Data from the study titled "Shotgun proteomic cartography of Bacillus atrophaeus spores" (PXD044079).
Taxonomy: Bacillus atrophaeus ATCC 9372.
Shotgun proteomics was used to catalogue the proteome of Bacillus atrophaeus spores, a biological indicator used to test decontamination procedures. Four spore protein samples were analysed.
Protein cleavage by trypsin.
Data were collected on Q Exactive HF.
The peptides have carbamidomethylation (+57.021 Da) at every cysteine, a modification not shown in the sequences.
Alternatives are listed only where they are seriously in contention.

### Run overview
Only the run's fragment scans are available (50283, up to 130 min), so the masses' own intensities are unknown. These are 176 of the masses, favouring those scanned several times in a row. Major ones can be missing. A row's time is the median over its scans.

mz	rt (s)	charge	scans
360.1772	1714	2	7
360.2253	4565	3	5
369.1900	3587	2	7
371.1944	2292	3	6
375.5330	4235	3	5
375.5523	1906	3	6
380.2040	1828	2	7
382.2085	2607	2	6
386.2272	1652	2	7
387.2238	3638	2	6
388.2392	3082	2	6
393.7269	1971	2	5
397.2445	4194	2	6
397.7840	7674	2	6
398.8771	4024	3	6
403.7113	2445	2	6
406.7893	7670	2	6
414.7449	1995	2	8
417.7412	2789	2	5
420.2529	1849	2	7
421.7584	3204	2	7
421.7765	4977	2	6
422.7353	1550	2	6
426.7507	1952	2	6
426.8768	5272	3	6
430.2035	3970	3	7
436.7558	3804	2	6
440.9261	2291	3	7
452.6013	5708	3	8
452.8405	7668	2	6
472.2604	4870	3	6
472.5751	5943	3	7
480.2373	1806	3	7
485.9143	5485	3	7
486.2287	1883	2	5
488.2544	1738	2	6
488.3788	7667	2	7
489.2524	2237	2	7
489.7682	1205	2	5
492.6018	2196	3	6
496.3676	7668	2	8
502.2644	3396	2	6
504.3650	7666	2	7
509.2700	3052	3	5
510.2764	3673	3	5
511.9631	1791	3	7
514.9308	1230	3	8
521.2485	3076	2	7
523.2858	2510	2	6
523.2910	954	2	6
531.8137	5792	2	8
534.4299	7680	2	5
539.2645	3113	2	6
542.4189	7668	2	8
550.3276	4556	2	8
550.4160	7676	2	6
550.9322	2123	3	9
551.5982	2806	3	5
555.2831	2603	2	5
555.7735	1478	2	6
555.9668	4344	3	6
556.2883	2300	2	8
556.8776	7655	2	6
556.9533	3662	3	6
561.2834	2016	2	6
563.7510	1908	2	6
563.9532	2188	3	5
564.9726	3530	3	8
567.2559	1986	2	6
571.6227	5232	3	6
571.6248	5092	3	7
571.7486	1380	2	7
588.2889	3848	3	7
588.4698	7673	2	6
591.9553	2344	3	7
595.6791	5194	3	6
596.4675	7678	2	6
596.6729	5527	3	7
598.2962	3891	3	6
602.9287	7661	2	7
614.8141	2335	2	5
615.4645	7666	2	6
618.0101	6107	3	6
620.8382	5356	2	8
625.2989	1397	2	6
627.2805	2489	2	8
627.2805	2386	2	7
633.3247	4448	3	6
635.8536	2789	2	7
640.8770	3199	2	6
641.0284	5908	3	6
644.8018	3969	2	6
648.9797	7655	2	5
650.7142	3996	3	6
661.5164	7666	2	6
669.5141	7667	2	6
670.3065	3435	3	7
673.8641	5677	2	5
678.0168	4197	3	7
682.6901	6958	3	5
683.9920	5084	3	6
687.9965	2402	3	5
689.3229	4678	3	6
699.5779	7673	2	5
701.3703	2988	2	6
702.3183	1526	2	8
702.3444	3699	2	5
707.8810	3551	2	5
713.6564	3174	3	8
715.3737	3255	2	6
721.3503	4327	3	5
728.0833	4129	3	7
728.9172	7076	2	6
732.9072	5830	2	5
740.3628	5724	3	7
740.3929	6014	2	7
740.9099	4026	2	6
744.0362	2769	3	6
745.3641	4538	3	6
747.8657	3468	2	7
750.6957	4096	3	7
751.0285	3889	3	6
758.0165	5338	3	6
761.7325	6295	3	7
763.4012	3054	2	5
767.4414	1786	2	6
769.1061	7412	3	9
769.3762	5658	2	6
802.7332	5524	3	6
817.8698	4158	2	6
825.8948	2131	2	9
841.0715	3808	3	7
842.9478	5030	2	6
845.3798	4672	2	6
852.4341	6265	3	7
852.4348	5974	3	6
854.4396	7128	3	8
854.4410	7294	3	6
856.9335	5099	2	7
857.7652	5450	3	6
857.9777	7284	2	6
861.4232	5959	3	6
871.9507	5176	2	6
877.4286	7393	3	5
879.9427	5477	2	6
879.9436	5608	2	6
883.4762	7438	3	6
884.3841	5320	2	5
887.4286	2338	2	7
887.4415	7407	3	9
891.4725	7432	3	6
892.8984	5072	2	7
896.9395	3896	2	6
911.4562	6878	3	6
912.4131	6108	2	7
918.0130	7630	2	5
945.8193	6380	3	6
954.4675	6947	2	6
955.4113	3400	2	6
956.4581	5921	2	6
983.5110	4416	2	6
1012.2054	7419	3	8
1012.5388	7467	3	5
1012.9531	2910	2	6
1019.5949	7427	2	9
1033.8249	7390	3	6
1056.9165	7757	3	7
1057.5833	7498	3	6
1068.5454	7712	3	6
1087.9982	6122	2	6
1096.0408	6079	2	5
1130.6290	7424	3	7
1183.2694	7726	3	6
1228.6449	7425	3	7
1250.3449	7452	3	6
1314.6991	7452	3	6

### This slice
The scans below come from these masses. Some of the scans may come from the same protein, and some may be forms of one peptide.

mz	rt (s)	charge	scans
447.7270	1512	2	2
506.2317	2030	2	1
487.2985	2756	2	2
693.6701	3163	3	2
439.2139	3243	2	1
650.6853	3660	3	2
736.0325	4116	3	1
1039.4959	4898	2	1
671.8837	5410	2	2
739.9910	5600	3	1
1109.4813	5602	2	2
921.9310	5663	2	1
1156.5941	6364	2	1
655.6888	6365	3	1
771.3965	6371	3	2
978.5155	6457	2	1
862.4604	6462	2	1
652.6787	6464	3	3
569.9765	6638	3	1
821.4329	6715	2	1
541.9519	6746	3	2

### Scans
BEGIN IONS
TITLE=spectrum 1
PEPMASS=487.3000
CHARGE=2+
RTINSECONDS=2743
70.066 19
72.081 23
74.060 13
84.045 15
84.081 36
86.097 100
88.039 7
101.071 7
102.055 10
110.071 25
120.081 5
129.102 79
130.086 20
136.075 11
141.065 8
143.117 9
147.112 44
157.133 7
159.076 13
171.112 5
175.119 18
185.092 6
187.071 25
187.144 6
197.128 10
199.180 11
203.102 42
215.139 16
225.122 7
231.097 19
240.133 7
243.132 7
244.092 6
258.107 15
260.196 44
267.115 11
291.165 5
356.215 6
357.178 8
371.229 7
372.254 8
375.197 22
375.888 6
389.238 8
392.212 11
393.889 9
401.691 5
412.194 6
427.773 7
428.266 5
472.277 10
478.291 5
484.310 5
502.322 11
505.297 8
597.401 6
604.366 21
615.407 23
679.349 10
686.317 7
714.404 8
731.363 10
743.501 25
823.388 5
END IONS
Match: TEKLLEIK (0.99)
Labelled peaks: 74.060 -> a_1, 84.045 -> E-H2O immonium, 84.081 -> K-NH3 immonium, 86.097 -> L/I immonium, 102.055 -> E immonium, 129.102 -> y_1-H2O, 130.086 -> y_1-NH3, 147.112 -> y_1, 203.102 -> a_2, 215.139 -> int. LE-CO, 225.122 -> int. LE-H2O, 231.097 -> b_2, 243.132 -> int. LE, 260.196 -> y_2, 356.215 -> int. LLE, 371.229 -> y_3-H2O, 372.254 -> y_6++, 389.238 -> y_3, 427.773 -> y_7-H2O++, 428.266 -> y_7-NH3++, 472.277 -> b_4, 478.291 -> parent-H2O++, 484.310 -> y_4-H2O, 502.322 -> y_4, 597.401 -> y_5-H2O, 615.407 -> y_5, 714.404 -> b_6, 743.501 -> y_6
Probably mixed in: GEAIVITSGK, 2+, precursor 487.78. Ions: 187.071 -> b_2, 258.107 -> b_3, 291.165 -> y_3, 392.212 -> y_4, 505.297 -> y_5, 604.366 -> y_6

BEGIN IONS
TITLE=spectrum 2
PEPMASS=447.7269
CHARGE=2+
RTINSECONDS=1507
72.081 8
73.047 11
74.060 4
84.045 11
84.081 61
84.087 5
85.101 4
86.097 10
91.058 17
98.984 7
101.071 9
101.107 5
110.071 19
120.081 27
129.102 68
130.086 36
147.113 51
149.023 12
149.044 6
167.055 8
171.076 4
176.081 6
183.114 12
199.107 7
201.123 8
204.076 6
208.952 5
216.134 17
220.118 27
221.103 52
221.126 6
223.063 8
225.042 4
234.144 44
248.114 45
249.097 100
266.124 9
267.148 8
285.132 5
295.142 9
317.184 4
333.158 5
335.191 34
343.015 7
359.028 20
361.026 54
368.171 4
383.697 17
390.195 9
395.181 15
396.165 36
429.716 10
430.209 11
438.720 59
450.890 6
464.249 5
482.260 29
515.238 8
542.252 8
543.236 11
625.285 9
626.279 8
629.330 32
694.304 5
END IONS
Match: QHFFTSK (0.99)
Labelled peaks: 74.060 -> T immonium, 84.045 -> Q-NH3 immonium, 84.081 -> K-NH3 immonium, 101.071 -> a_1, 101.107 -> K immonium, 110.071 -> H immonium, 120.081 -> F immonium, 129.102 -> y_1-H2O, 130.086 -> y_1-NH3, 147.113 -> y_1, 216.134 -> y_2-H2O, 234.144 -> y_2, 248.114 -> b_2-H2O, 249.097 -> b_2-NH3, 266.124 -> b_2, 267.148 -> int. FF-CO, 285.132 -> int. HF, 295.142 -> int. FF, 317.184 -> y_3-H2O, 335.191 -> y_3, 383.697 -> y_6++, 395.181 -> b_3-H2O, 396.165 -> b_3-NH3, 438.720 -> parent-H2O++, 464.249 -> y_4-H2O, 482.260 -> y_4, 542.252 -> b_4-H2O, 543.236 -> b_4-NH3, 629.330 -> y_5

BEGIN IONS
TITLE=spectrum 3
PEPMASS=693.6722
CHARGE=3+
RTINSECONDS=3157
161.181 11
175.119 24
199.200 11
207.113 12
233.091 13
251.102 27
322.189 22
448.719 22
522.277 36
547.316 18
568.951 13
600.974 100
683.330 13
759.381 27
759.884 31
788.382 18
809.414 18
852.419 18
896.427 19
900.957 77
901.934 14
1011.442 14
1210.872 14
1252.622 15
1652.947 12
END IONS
Match: YDPSVHQLKDGEKMEFR (0.99)
Labelled peaks: 175.119 -> y_1, 251.102 -> a_2, 322.189 -> y_2, 448.719 -> y_7++, 600.974 -> y_15+++, 759.381 -> y_12++, 759.884 -> y_12++ 13C, 852.419 -> y_14++, 896.427 -> y_7, 900.957 -> y_15++, 1011.442 -> y_8, 1252.622 -> y_10

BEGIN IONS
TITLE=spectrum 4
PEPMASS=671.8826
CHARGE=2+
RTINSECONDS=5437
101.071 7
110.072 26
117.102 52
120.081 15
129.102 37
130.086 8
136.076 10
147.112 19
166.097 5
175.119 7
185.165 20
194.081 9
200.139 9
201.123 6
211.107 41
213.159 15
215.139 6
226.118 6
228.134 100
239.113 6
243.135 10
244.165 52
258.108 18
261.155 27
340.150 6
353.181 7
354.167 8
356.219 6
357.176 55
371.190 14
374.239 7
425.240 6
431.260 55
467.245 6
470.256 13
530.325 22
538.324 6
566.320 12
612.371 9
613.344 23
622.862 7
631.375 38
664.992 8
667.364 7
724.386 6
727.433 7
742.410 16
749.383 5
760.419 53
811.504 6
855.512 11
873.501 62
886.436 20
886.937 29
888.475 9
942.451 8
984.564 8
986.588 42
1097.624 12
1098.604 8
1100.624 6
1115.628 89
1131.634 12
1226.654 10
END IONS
Match: VQELLETVGLNK (0.99)
Labelled peaks: 101.071 -> Q immonium, 129.102 -> y_1-H2O, 130.086 -> y_1-NH3, 147.112 -> y_1, 200.139 -> a_2, 201.123 -> int. TV, 211.107 -> b_2-NH3, 215.139 -> int. EL-CO, 228.134 -> b_2, 243.135 -> int. EL, 258.108 -> int. QE, 261.155 -> y_2, 340.150 -> b_3-NH3, 353.181 -> int. QEL-H2O, 356.219 -> int. ELL, 357.176 -> b_3, 371.190 -> int. QEL, 374.239 -> y_3, 431.260 -> y_4, 470.256 -> b_4, 530.325 -> y_5, 566.320 -> b_5-NH3, 613.344 -> y_11-H2O++, 631.375 -> y_6, 742.410 -> y_7-H2O, 760.419 -> y_7, 873.501 -> y_8, 986.588 -> y_9, 1097.624 -> y_10-H2O, 1098.604 -> y_10-NH3, 1115.628 -> y_10, 1226.654 -> y_11-NH3

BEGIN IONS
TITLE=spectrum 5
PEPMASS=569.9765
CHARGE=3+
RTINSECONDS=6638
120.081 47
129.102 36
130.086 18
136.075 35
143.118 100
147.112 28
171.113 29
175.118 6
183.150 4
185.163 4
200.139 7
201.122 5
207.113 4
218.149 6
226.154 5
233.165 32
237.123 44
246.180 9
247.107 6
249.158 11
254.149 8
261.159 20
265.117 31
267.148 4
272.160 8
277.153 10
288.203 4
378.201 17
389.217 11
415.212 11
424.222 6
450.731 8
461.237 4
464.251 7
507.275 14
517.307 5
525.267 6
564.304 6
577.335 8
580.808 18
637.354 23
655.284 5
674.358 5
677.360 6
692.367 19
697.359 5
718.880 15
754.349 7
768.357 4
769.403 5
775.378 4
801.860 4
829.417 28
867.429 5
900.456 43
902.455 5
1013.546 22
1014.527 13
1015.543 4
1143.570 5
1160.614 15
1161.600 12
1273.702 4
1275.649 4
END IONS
Match: GLTYLFIAHDLSMVK (0.99)
Labelled peaks: 120.081 -> F immonium, 129.102 -> y_1-H2O, 130.086 -> y_1-NH3, 136.075 -> Y immonium, 143.118 -> a_2, 147.112 -> y_1, 171.113 -> b_2, 201.122 -> int. LS, 233.165 -> int. LF-CO, 237.123 -> int. TY-CO, 246.180 -> y_2, 247.107 -> int. TY-H2O, 249.158 -> int. YL-CO, 254.149 -> b_3-H2O, 261.159 -> int. LF, 265.117 -> int. TY, 272.160 -> b_3, 277.153 -> int. YL, 378.201 -> int. LTY, 415.212 -> y_7++, 424.222 -> int. YLF, 450.731 -> y_8++, 464.251 -> y_4, 507.275 -> y_9++, 525.267 -> int. TYLF, 564.304 -> parent-NH3+++, 577.335 -> y_5, 580.808 -> y_10++, 637.354 -> y_11++, 674.358 -> y_6-H2O, 677.360 -> b_6-H2O, 692.367 -> y_6, 718.880 -> y_12++, 769.403 -> y_13++, 829.417 -> y_7, 900.456 -> y_8, 1013.546 -> y_9, 1143.570 -> y_10-NH3, 1160.614 -> y_10, 1273.702 -> y_11

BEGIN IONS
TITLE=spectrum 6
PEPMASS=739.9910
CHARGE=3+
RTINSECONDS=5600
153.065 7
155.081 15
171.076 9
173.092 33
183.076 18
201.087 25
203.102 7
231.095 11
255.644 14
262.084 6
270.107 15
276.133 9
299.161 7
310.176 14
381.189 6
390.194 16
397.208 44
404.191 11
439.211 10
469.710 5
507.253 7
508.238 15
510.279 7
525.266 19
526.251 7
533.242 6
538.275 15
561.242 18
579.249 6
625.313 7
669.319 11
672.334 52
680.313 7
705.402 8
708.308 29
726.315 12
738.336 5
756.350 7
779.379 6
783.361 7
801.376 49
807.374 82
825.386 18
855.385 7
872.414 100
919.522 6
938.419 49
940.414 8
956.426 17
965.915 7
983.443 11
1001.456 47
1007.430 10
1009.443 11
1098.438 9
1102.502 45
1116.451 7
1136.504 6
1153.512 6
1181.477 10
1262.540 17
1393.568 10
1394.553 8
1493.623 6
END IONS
Match: EASPGHFVMCTEAEFQSYK (0.99)
Labelled peaks: 155.081 -> int. PG, 173.092 -> a_2, 183.076 -> b_2-H2O, 201.087 -> b_2, 262.084 -> int. CT, 270.107 -> b_3-H2O, 276.133 -> int. FQ, 310.176 -> y_2, 397.208 -> y_3, 404.191 -> b_8-H2O++, 439.211 -> int. PGHF, 469.710 -> b_9-H2O++, 507.253 -> y_4-H2O, 508.238 -> y_4-NH3, 525.266 -> y_4, 538.275 -> int. PGHFV, 561.242 -> b_6-H2O, 579.249 -> b_6, 669.319 -> int. PGHFVM, 672.334 -> y_5, 708.308 -> b_7-H2O, 726.315 -> b_7, 783.361 -> y_6-H2O, 801.376 -> y_6, 807.374 -> b_8-H2O, 825.386 -> b_8, 855.385 -> y_7-NH3, 872.414 -> y_7, 938.419 -> b_9-H2O, 956.426 -> b_9, 983.443 -> y_8-H2O, 1001.456 -> y_8, 1009.443 -> y_17++, 1098.438 -> b_10-H2O, 1102.502 -> y_9, 1116.451 -> b_10, 1262.540 -> y_10, 1393.568 -> y_11

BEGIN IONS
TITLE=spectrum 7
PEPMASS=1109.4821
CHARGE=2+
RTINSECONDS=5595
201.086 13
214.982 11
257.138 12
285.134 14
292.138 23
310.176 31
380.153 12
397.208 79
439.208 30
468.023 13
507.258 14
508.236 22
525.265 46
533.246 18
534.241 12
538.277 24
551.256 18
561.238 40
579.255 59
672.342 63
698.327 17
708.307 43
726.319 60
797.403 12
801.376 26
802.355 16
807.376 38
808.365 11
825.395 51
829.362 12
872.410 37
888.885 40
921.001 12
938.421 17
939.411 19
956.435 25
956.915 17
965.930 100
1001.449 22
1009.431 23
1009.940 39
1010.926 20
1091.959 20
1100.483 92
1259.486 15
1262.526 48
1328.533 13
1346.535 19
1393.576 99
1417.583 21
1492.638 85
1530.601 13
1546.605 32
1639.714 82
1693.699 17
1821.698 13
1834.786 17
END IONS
Same neutral mass as scan 6, in a different charge state and at about the same time. Recurring here: scan 6's y_4, y_5, y_6, y_7, y_8, y_10, y_11 and y_17++.
Match: EASPGHFVMCTEAEFQSYK (0.99)
Labelled peaks: 201.086 -> b_2, 257.138 -> int. HF-CO, 285.134 -> int. HF, 292.138 -> int. PGH, 310.176 -> y_2, 397.208 -> y_3, 439.208 -> int. PGHF, 507.258 -> y_4-H2O, 508.236 -> y_4-NH3, 525.265 -> y_4, 538.277 -> int. PGHFV, 551.256 -> a_6, 561.238 -> b_6-H2O, 579.255 -> b_6, 672.342 -> y_5, 698.327 -> a_7, 708.307 -> b_7-H2O, 726.319 -> b_7, 801.376 -> y_6, 807.376 -> b_8-H2O, 825.395 -> b_8, 872.410 -> y_7, 888.885 -> y_14++, 938.421 -> b_9-H2O, 956.435 -> b_9, 956.915 -> y_16-H2O++, 965.930 -> y_16++, 1001.449 -> y_8, 1009.431 -> y_17++, 1009.940 -> y_17++ 13C, 1100.483 -> parent-H2O++, 1262.526 -> y_10, 1328.533 -> b_12-H2O, 1346.535 -> b_12, 1393.576 -> y_11, 1417.583 -> b_13, 1492.638 -> y_12, 1546.605 -> b_14, 1639.714 -> y_13, 1693.699 -> b_15

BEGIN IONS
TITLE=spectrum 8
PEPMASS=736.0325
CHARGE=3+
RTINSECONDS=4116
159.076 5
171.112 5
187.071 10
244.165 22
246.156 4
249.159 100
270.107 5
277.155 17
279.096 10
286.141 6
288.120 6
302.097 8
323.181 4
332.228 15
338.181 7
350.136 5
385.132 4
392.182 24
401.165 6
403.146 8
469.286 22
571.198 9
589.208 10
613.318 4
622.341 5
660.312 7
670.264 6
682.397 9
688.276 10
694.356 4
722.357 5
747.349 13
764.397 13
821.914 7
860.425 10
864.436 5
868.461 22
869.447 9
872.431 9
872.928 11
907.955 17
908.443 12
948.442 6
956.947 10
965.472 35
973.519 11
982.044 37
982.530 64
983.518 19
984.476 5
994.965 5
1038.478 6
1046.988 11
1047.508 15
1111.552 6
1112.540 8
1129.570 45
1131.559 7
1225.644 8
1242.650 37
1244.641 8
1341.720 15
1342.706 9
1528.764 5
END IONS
Match: LYDATDGEVLFNGENVHGKK (0.99)
Labelled peaks: 159.076 -> int. DA-CO, 187.071 -> int. DA, 249.159 -> a_2, 270.107 -> int. DAT-H2O, 277.155 -> b_2, 279.096 -> int. YD, 286.141 -> int. GEV, 288.120 -> int. DAT, 302.097 -> int. DGE, 323.181 -> int. HGK, 332.228 -> y_3, 350.136 -> int. YDA, 392.182 -> b_3, 401.165 -> int. DGEV, 403.146 -> int. DATD, 469.286 -> y_4, 613.318 -> y_11-NH3++, 682.397 -> y_6, 764.397 -> y_14++, 821.914 -> y_15++, 868.461 -> y_8, 872.431 -> y_16++, 872.928 -> y_16++ 13C, 907.955 -> y_17++, 956.947 -> y_18-NH3++, 965.472 -> y_18++, 1038.478 -> y_19-NH3++, 1046.988 -> y_19++, 1111.552 -> y_10-H2O, 1112.540 -> y_10-NH3, 1129.570 -> y_10, 1225.644 -> y_11-NH3, 1242.650 -> y_11, 1341.720 -> y_12

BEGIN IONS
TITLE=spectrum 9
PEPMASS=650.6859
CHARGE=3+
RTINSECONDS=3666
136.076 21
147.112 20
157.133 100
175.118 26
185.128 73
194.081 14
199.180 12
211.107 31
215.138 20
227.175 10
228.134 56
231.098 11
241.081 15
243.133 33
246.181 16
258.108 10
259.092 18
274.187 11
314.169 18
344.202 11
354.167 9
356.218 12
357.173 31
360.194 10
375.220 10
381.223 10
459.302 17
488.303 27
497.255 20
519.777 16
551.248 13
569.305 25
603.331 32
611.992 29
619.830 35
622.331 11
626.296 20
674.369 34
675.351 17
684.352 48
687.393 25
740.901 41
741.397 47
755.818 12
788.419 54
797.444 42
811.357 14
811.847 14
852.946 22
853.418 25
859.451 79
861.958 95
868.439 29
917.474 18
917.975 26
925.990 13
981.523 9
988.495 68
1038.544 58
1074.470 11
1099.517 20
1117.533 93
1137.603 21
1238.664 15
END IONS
Compared with scan 4, this peptide measures about 607.29 Da heavier. Shared peaks include that scan's b_2 and b_3. Shifted by that mass: scan 4's y_2 to 868.439 (y_7 here), y_3 to 981.523 (y_8 here), y_4 to 1038.544 (y_9 here), y_5 to 1137.603 (y_10 here), y_6 to 1238.664 (y_11 here).
Match: VQELLETVGLNKEHANR (0.99)
Labelled peaks: 175.118 -> y_1, 199.180 -> int. LL-CO, 211.107 -> b_2-NH3, 215.138 -> int. EL-CO, 227.175 -> int. LL, 228.134 -> b_2, 231.098 -> int. ET, 243.133 -> int. EL, 258.108 -> int. QE, 356.218 -> int. ELL, 357.173 -> b_3, 360.194 -> y_3, 497.255 -> y_4, 519.777 -> y_9++, 569.305 -> y_10++, 619.830 -> y_11++, 626.296 -> y_5, 675.351 -> y_12-H2O++, 684.352 -> y_12++, 740.901 -> y_13++, 741.397 -> y_13++ 13C, 788.419 -> y_14-H2O++, 797.444 -> y_14++, 852.946 -> y_15-H2O++, 861.958 -> y_15++, 868.439 -> y_7, 917.474 -> y_16-NH3++, 917.975 -> y_16-NH3++ 13C, 925.990 -> y_16++, 981.523 -> y_8, 1038.544 -> y_9, 1137.603 -> y_10, 1238.664 -> y_11

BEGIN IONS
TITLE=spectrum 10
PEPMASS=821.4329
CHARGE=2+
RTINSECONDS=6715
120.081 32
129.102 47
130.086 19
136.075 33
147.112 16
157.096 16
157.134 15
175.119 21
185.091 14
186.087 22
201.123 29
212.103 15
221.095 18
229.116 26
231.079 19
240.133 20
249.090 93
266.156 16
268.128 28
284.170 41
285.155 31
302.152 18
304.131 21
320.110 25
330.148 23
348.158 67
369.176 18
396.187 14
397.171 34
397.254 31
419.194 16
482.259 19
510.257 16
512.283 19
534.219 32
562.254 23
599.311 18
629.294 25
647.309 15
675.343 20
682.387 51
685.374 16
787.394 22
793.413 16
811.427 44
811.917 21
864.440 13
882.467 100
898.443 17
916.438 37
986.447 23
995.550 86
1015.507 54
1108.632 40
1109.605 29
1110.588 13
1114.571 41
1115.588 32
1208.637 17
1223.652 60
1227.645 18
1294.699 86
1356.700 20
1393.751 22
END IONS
Match: M(+15.99)TVADIIAEGLDIHK (0.99)
Labelled peaks: 129.102 -> y_1-H2O, 130.086 -> y_1-NH3, 147.112 -> y_1, 185.091 -> b_2-CH4SO, 201.123 -> int. TV, 221.095 -> a_2, 229.116 -> int. DI, 231.079 -> b_2-H2O, 249.090 -> b_2, 284.170 -> y_2, 330.148 -> b_3-H2O, 348.158 -> b_3, 397.254 -> y_3, 419.194 -> b_4, 512.283 -> y_4, 534.219 -> b_5, 629.294 -> b_6-H2O, 647.309 -> b_6, 682.387 -> y_6, 793.413 -> y_7-H2O, 811.427 -> y_7, 882.467 -> y_8, 995.550 -> y_9, 1108.632 -> y_10, 1223.652 -> y_11, 1294.699 -> y_12, 1393.751 -> y_13

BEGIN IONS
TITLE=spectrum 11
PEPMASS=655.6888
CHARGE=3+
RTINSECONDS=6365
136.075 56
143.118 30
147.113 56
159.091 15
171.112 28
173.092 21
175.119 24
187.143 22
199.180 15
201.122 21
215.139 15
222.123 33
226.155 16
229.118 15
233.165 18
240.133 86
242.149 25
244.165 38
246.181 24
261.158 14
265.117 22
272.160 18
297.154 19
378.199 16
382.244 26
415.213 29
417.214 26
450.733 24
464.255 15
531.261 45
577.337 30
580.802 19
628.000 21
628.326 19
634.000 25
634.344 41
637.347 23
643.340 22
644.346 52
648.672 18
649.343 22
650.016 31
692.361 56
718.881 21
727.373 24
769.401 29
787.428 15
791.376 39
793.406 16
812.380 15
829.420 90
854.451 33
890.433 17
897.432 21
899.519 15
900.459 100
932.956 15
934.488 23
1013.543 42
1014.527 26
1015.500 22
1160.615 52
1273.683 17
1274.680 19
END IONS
Compared with scan 5, this peptide measures about 257.14 Da heavier. The peaks in common include that scan's y_7++, y_8, y_8++, y_9, y_10, y_10++, y_12++ and y_13++.
Match: EKGLTYLFIAHDLSMVK (0.99)
Labelled peaks: 136.075 -> Y immonium, 143.118 -> int. GL-CO, 147.113 -> y_1, 171.112 -> int. GL, 187.143 -> int. LT-CO, 201.122 -> int. LS, 215.139 -> int. LT, 229.118 -> int. DL, 233.165 -> int. LF-CO, 240.133 -> b_2-H2O, 246.181 -> y_2, 261.158 -> int. LF, 265.117 -> int. TY, 272.160 -> int. GLT, 297.154 -> b_3-H2O, 378.199 -> int. LTY, 415.213 -> y_7++, 450.733 -> y_8++, 464.255 -> y_4, 577.337 -> y_5, 580.802 -> y_10++, 637.347 -> b_11++, 650.016 -> parent-NH3+++, 692.361 -> b_6, 718.881 -> y_12++, 769.401 -> y_13++, 787.428 -> b_7-H2O, 829.420 -> y_7, 854.451 -> y_15++, 900.459 -> y_8, 1013.543 -> y_9, 1160.615 -> y_10, 1273.683 -> b_11, 1274.680 -> b_11 13C

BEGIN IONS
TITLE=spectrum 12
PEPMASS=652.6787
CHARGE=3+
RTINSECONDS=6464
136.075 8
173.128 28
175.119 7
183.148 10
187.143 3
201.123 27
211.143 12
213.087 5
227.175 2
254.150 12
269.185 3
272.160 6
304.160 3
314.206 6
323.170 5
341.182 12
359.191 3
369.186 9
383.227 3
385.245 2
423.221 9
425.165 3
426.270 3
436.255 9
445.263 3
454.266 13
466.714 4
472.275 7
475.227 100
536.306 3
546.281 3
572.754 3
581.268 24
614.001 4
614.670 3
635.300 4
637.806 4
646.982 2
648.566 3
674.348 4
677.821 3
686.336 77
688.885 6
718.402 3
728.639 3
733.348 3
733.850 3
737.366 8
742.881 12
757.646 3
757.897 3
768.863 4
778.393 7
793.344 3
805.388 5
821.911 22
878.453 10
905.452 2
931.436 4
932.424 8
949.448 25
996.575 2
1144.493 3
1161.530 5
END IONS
Match: SLLSAIPLPDPDYERNR (0.99)
Labelled peaks: 136.075 -> Y immonium, 173.128 -> a_2, 175.119 -> y_1, 183.148 -> int. IP-CO, 201.123 -> b_2, 211.143 -> int. IP, 213.087 -> int. PD, 227.175 -> int. LL, 254.150 -> int. LSA-H2O, 272.160 -> int. LSA, 314.206 -> b_3, 369.186 -> y_5++, 383.227 -> b_4-H2O, 385.245 -> int. LLSA, 423.221 -> int. PLPD, 425.165 -> int. PDPD, 445.263 -> y_3, 454.266 -> b_5-H2O, 466.714 -> y_7-NH3++, 472.275 -> b_5, 475.227 -> y_7++, 572.754 -> y_9-NH3++, 581.268 -> y_9++, 635.300 -> int. PLPDPD, 637.806 -> y_10++, 677.821 -> y_11-NH3++, 686.336 -> y_11++, 737.366 -> y_5, 742.881 -> y_12++, 778.393 -> y_13++, 821.911 -> y_14++, 878.453 -> y_15++, 931.436 -> y_7-H2O, 932.424 -> y_7-NH3, 949.448 -> y_7, 1144.493 -> y_9-NH3, 1161.530 -> y_9

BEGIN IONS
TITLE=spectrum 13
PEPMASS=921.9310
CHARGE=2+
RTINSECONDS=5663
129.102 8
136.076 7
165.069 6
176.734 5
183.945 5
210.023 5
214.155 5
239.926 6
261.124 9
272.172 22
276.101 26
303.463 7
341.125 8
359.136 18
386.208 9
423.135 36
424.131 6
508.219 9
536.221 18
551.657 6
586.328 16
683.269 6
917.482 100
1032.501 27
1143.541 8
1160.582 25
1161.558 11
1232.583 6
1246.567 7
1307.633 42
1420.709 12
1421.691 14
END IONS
Match: M(+15.99)QM(+15.99)IFQDPYASLNPR (0.99)
Labelled peaks: 136.076 -> Y immonium, 261.124 -> int. M(+15.99)I, 272.172 -> y_2, 276.101 -> b_2, 359.136 -> b_3-CH4SO, 386.208 -> y_3, 423.135 -> b_3, 536.221 -> b_4, 586.328 -> y_5, 917.482 -> y_8, 1032.501 -> y_9, 1143.541 -> y_10-NH3, 1160.582 -> y_10, 1307.633 -> y_11, 1420.709 -> y_12

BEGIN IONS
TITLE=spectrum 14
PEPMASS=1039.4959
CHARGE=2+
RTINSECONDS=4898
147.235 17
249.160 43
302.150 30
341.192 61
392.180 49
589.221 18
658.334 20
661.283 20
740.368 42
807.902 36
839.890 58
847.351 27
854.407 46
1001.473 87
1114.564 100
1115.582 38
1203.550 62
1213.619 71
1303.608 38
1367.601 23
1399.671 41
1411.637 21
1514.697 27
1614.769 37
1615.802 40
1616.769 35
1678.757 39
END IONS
Relative to scan 8, this peptide measures about 128.10 Da lighter. Recurring here: that scan's b_3. Moved by the same mass: scan 8's y_4 to 341.192 (y_3 here), y_8 to 740.368 (y_7 here), y_10 to 1001.473 (y_9 here), y_11 to 1114.564 (y_10 here), y_12 to 1213.619 (y_11 here).
Match: LYDATDGEVLFNGENVHGK (0.99)
Labelled peaks: 249.160 -> a_2, 341.192 -> y_3, 392.180 -> b_3, 661.283 -> b_6-H2O, 740.368 -> y_7, 847.351 -> b_8-H2O, 854.407 -> y_8, 1001.473 -> y_9, 1114.564 -> y_10, 1213.619 -> y_11, 1399.671 -> y_13, 1514.697 -> y_14, 1615.802 -> y_15

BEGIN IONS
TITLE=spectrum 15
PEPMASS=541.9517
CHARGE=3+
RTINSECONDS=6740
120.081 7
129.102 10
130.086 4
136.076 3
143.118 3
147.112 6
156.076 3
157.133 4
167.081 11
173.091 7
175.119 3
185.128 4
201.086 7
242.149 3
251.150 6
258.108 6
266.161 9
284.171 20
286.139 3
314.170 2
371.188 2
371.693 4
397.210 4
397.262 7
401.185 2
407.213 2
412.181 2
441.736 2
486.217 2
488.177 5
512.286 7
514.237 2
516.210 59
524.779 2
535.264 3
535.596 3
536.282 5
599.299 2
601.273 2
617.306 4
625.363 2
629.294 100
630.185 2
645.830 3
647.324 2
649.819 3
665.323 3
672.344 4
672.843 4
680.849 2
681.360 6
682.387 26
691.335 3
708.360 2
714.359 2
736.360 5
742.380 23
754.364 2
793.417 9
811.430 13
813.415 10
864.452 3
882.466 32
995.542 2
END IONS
Against scan 10, the neutral mass is about 18.02 Da lighter. Shared peaks include that scan's y_1, y_2, y_4, y_6, y_7, y_8 and y_9. Moved by the same mass: scan 10's b_4 to 401.185, b_5 to 516.210, b_6 to 629.294.
Match: M(+15.99)T(-18.01)VADIIAEGLDIHK (0.55); or M(+15.99)TVAD(-18.01)IIAEGLDIHK (0.30)
Positional isomers that this scan does not fully resolve.
Labelled peaks (first sequence): 129.102 -> y_1-H2O, 130.086 -> y_1-NH3, 147.112 -> y_1, 157.133 -> int. IA-CO, 167.081 -> b_2-CH4SO, 173.091 -> int. AE-CO, 185.128 -> int. IA, 201.086 -> int. AE, 251.150 -> int. IH, 258.108 -> int. AEG, 266.161 -> y_2-H2O, 284.171 -> y_2, 286.139 -> int. VAD, 314.170 -> int. IAE, 397.210 -> y_7-H2O++, 401.185 -> b_4, 441.736 -> y_8++, 512.286 -> y_4, 516.210 -> b_5, 625.363 -> y_5, 629.294 -> b_6, 682.387 -> y_6, 742.380 -> b_7, 793.417 -> y_7-H2O, 811.430 -> y_7, 813.415 -> b_8, 864.452 -> y_8-H2O, 882.466 -> y_8, 995.542 -> y_9

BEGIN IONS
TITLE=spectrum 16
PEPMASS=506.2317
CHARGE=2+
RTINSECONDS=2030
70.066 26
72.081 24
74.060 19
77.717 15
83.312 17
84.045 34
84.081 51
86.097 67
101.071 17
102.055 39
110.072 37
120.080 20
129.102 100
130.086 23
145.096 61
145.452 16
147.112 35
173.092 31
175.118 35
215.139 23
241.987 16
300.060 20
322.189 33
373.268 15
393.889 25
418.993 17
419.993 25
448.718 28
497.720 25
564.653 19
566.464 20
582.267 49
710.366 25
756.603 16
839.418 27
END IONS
Compared with scan 3, the neutral mass is about 1067.55 Da lighter. The peaks in common include scan 3's y_1, y_2 and y_7++.
Match: DGEKMEFR (0.99)
Labelled peaks: 84.045 -> E-H2O immonium, 84.081 -> K-NH3 immonium, 102.055 -> E immonium, 120.080 -> F immonium, 175.118 -> y_1, 322.189 -> y_2, 448.718 -> y_7++, 497.720 -> parent-NH3++, 582.267 -> y_4, 710.366 -> y_5, 839.418 -> y_6

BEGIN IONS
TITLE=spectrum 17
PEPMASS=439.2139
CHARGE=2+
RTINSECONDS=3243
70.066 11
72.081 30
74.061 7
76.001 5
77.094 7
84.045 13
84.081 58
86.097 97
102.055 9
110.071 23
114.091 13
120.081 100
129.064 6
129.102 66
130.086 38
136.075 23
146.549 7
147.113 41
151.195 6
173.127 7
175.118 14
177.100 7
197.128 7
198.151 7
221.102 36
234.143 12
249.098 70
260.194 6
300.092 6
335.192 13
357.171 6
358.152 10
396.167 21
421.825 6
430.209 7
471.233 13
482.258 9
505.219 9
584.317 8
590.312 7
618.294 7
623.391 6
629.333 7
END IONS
Relative to scan 2, this peptide measures about 17.03 Da lighter. The peaks in common include scan 2's y_1, y_2, y_3, y_4 and y_5. Moved by the same mass: that scan's b_2 to 249.098.
Match: (-17.03)-QHFFTSK (0.99)
Labelled peaks: 74.061 -> T immonium, 84.045 -> a_1, 84.081 -> K-NH3 immonium, 110.071 -> H immonium, 120.081 -> F immonium, 129.102 -> y_1-H2O, 130.086 -> y_1-NH3, 147.113 -> y_1, 221.102 -> a_2, 234.143 -> y_2, 249.098 -> b_2, 335.192 -> y_3, 396.167 -> b_3, 430.209 -> parent-H2O++, 482.258 -> y_4, 629.333 -> y_5

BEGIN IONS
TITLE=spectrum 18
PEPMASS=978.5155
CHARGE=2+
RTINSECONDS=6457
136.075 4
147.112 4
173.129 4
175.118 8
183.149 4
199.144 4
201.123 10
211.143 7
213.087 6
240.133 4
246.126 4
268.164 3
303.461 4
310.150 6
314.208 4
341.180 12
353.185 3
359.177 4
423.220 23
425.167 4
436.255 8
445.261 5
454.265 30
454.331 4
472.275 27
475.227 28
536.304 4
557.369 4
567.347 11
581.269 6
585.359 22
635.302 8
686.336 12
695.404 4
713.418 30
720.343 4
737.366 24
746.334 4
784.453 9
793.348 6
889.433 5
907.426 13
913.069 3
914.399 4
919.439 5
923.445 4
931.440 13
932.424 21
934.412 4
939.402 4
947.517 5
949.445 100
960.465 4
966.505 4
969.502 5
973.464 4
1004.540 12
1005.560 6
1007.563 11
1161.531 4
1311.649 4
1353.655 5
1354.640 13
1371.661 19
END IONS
Same neutral mass as scan 12, in a different charge state and at about the same time. Recurring here: that scan's b_5, y_1, y_3, y_5, y_7, y_9, y_9++ and y_11++.
Match: SLLSAIPLPDPDYERNR (0.99)
Labelled peaks: 136.075 -> Y immonium, 173.129 -> a_2, 175.118 -> y_1, 183.149 -> int. IP-CO, 201.123 -> b_2, 211.143 -> int. IP, 213.087 -> int. PD, 314.208 -> b_3, 423.220 -> int. PLPD, 425.167 -> int. PDPD, 445.261 -> y_3, 454.265 -> b_5-H2O, 472.275 -> b_5, 567.347 -> b_6-H2O, 581.269 -> y_9++, 585.359 -> b_6, 635.302 -> int. PLPDPD, 686.336 -> y_11++, 720.343 -> y_5-NH3, 737.366 -> y_5, 931.440 -> y_7-H2O, 932.424 -> y_7-NH3, 949.445 -> y_7, 969.502 -> parent-H2O++, 1161.531 -> y_9, 1353.655 -> y_11-H2O, 1354.640 -> y_11-NH3, 1371.661 -> y_11
Probably mixed in: VVCIGCGVTIQTEDNNGLGYAPPASLTK, 3+, precursor 978.82. Ions: 147.112 -> y_1, 199.144 -> b_2, 713.418 -> y_7, 746.334 -> b_7, 784.453 -> y_8, 947.517 -> y_9, 1004.540 -> y_10

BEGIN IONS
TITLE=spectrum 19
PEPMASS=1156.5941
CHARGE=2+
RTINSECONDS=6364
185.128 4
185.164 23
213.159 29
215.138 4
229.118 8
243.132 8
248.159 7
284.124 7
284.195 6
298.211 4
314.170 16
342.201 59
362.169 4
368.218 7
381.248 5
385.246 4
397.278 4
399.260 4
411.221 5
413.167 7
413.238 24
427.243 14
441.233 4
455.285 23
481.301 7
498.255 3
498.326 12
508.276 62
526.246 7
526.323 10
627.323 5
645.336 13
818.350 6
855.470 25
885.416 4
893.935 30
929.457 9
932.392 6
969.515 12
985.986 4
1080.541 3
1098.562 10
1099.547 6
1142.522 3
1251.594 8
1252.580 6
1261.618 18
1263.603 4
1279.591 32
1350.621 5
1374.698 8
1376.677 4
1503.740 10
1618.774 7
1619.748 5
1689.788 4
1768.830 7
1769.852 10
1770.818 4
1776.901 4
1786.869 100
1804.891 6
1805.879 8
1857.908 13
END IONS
Match: LVELAPADELYENPLHPYTK (0.99)
Labelled peaks: 185.128 -> int. LA, 185.164 -> a_2, 213.159 -> b_2, 215.138 -> int. EL-CO, 229.118 -> int. VE, 243.132 -> int. EL, 248.159 -> y_2, 284.124 -> int. PAD, 314.170 -> int. ELA, 342.201 -> b_3, 362.169 -> int. PYT, 411.221 -> y_3, 413.167 -> int. PADE, 413.238 -> int. VELA, 455.285 -> b_4, 498.326 -> a_5, 508.276 -> y_4, 526.246 -> int. PADEL, 526.323 -> b_5, 627.323 -> y_5-H2O, 645.336 -> y_5, 855.470 -> y_7, 885.416 -> y_15-NH3++, 893.935 -> y_15++, 929.457 -> y_16++, 969.515 -> y_8, 985.986 -> y_17++, 1080.541 -> y_9-H2O, 1098.562 -> y_9, 1261.618 -> y_10, 1374.698 -> y_11, 1503.740 -> y_12, 1618.774 -> y_13, 1689.788 -> y_14, 1768.830 -> y_15-H2O, 1769.852 -> y_15-NH3, 1776.901 -> a_16, 1786.869 -> y_15, 1804.891 -> b_16, 1805.879 -> b_16 13C, 1857.908 -> y_16

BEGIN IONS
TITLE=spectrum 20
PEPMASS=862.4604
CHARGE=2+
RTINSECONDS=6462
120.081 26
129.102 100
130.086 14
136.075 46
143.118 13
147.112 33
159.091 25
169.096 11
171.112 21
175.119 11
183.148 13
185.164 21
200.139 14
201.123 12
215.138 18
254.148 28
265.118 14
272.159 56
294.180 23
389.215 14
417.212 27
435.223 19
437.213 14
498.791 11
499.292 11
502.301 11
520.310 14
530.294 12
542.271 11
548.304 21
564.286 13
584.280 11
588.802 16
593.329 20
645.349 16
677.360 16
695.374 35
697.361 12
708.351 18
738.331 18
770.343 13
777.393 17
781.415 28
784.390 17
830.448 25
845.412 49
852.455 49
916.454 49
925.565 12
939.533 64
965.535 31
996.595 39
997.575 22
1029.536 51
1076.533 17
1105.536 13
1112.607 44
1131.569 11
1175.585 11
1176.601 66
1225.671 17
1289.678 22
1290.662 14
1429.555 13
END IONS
Compared with scan 5, the neutral mass is about 16.00 Da heavier. The peaks in common include scan 5's b_2, b_3 and y_1. Shifted by that mass: that scan's y_5 to 593.329, y_6 to 708.351, y_7 to 845.412, y_8 to 916.454, y_9 to 1029.536.
Match: GLTYLFIAHDLSM(+15.99)VK (0.99)
Labelled peaks: 120.081 -> F immonium, 129.102 -> y_1-H2O, 130.086 -> y_1-NH3, 136.075 -> Y immonium, 143.118 -> a_2, 147.112 -> y_1, 171.112 -> b_2, 201.123 -> int. LS, 215.138 -> int. LT, 254.148 -> b_3-H2O, 265.118 -> int. TY, 272.159 -> b_3, 417.212 -> b_4-H2O, 435.223 -> b_4, 437.213 -> int. IAHD, 520.310 -> a_5, 530.294 -> b_5-H2O, 548.304 -> b_5, 588.802 -> y_10++, 593.329 -> y_5, 645.349 -> y_11++, 677.360 -> b_6-H2O, 695.374 -> b_6, 708.351 -> y_6, 777.393 -> y_13++, 781.415 -> y_7-CH4SO, 830.448 -> parent-CH4SO++, 845.412 -> y_7, 852.455 -> y_8-CH4SO, 916.454 -> y_8, 965.535 -> y_9-CH4SO, 1029.536 -> y_9, 1112.607 -> y_10-CH4SO, 1131.569 -> b_10, 1176.601 -> y_10, 1289.678 -> y_11

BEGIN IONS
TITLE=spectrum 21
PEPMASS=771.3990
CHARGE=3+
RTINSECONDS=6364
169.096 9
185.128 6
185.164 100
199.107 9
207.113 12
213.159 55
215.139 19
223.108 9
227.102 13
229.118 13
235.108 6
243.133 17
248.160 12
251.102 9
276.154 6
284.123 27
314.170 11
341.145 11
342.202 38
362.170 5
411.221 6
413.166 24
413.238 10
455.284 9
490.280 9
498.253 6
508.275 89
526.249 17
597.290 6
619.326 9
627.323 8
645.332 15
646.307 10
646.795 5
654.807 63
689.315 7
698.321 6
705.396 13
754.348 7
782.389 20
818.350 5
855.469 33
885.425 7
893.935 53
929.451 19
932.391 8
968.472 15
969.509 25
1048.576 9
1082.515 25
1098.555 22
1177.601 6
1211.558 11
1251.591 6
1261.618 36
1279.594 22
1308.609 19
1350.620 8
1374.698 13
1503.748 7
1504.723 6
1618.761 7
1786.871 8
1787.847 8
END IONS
Same neutral mass as scan 19, in a different charge state and at about the same time. Shared peaks include scan 19's y_9, y_10, y_11, y_12, y_13, y_15, y_15++ and y_16++.
Match: LVELAPADELYENPLHPYTK (0.99)
Labelled peaks: 169.096 -> int. AP, 185.128 -> int. LA, 185.164 -> a_2, 213.159 -> b_2, 215.139 -> int. EL-CO, 229.118 -> int. VE, 243.133 -> int. EL, 248.160 -> y_2, 284.123 -> int. PAD, 314.170 -> int. ELA, 341.145 -> int. ENP, 342.202 -> b_3, 362.170 -> int. PYT, 411.221 -> y_3, 413.166 -> int. PADE, 413.238 -> int. VELA, 455.284 -> b_4, 508.275 -> y_4, 526.249 -> int. PADEL, 627.323 -> y_5-H2O, 645.332 -> y_5, 689.315 -> int. PADELY, 855.469 -> y_7, 885.425 -> y_15-NH3++, 893.935 -> y_15++, 929.451 -> y_16++, 969.509 -> y_8, 1098.555 -> y_9, 1261.618 -> y_10, 1374.698 -> y_11, 1503.748 -> y_12, 1618.761 -> y_13, 1786.871 -> y_15
Probably mixed in: FSPENWYETIEK, 2+, precursor 771.86. Ions: 235.108 -> b_2, 276.154 -> y_2, 619.326 -> y_5, 782.389 -> y_6, 968.472 -> y_7, 1082.515 -> y_8, 1211.558 -> y_9, 1308.609 -> y_10

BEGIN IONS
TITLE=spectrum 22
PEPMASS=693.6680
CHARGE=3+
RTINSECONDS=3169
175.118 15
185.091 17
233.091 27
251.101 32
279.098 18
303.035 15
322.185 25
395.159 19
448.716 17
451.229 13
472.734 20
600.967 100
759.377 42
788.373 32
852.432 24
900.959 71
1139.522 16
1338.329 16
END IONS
Same precursor as scan 3 and at about the same time. Shared peaks include scan 3's y_1, y_2, y_7++, y_12++, y_14++, y_15++ and y_15+++.
Match: YDPSVHQLKDGEKMEFR (0.90)
Labelled peaks: 175.118 -> y_1, 185.091 -> int. PS, 251.101 -> a_2, 279.098 -> b_2, 322.185 -> y_2, 448.716 -> y_7++, 451.229 -> y_3, 600.967 -> y_15+++, 759.377 -> y_12++, 852.432 -> y_14++, 900.959 -> y_15++

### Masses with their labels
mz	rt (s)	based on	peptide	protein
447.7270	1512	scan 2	QHFFTSK	Oligopeptide ABC transporter ATP-binding protein (A0ABN3Z9S8)
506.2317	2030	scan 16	DGEKMEFR	Oligopeptide ABC transporter ATP-binding protein (A0ABN3Z9S8)
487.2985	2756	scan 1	TEKLLEIK	Oligopeptide ABC transporter ATP-binding protein (A0ABN3Z9S8)
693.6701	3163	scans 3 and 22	YDPSVHQLKDGEKMEFR	Oligopeptide ABC transporter ATP-binding protein (A0ABN3Z9S8)
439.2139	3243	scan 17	(-17.03)-QHFFTSK	Oligopeptide ABC transporter ATP-binding protein (A0ABN3Z9S8)
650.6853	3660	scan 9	VQELLETVGLNKEHANR	Oligopeptide ABC transporter ATP-binding protein (A0ABN3Z9S8)
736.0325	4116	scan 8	LYDATDGEVLFNGENVHGKK	Oligopeptide ABC transporter ATP-binding protein (A0ABN3Z9S8)
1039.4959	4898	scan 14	LYDATDGEVLFNGENVHGK	Oligopeptide ABC transporter ATP-binding protein (A0ABN3Z9S8)
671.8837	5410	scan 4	VQELLETVGLNK	Oligopeptide ABC transporter ATP-binding protein (A0ABN3Z9S8)
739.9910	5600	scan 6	EASPGHFVMCTEAEFQSYK	Oligopeptide ABC transporter ATP-binding protein (A0ABN3Z9S8)
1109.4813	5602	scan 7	EASPGHFVMCTEAEFQSYK	Oligopeptide ABC transporter ATP-binding protein (A0ABN3Z9S8)
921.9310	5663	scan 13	M(+15.99)QM(+15.99)IFQDPYASLNPR	Oligopeptide ABC transporter ATP-binding protein (A0ABN3Z9S8)
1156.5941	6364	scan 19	LVELAPADELYENPLHPYTK	Oligopeptide ABC transporter ATP-binding protein (A0ABN3Z9S8)
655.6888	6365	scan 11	EKGLTYLFIAHDLSMVK	Oligopeptide ABC transporter ATP-binding protein (A0ABN3Z9S8)
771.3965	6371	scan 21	LVELAPADELYENPLHPYTK	Oligopeptide ABC transporter ATP-binding protein (A0ABN3Z9S8)
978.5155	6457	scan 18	SLLSAIPLPDPDYERNR	Oligopeptide ABC transporter ATP-binding protein (A0ABN3Z9S8)
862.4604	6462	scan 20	GLTYLFIAHDLSM(+15.99)VK	Oligopeptide ABC transporter ATP-binding protein (A0ABN3Z9S8)
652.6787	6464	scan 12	SLLSAIPLPDPDYERNR	Oligopeptide ABC transporter ATP-binding protein (A0ABN3Z9S8)
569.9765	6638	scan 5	GLTYLFIAHDLSMVK	Oligopeptide ABC transporter ATP-binding protein (A0ABN3Z9S8)
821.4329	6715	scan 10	M(+15.99)TVADIIAEGLDIHK	Oligopeptide ABC transporter ATP-binding protein (A0ABN3Z9S8)
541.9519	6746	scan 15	M(+15.99)T(-18.01)VADIIAEGLDIHK (site uncertain)	Oligopeptide ABC transporter ATP-binding protein (A0ABN3Z9S8)

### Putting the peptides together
- Scans 1, 2, 3, 4, 5, 6, 7, 8, 9, 10, 11, 12, 13, 14, 15, 16, 17, 18, 19, 20, 21 and 22: 15 peptides of Oligopeptide ABC transporter ATP-binding protein (BATR1942_03370, A0ABN3Z9S8). These scans cover residues 2-9, 13-19, 58-77, 89-118, 130-146, 199-215, 229-265 and 270-305 of its 305 residues.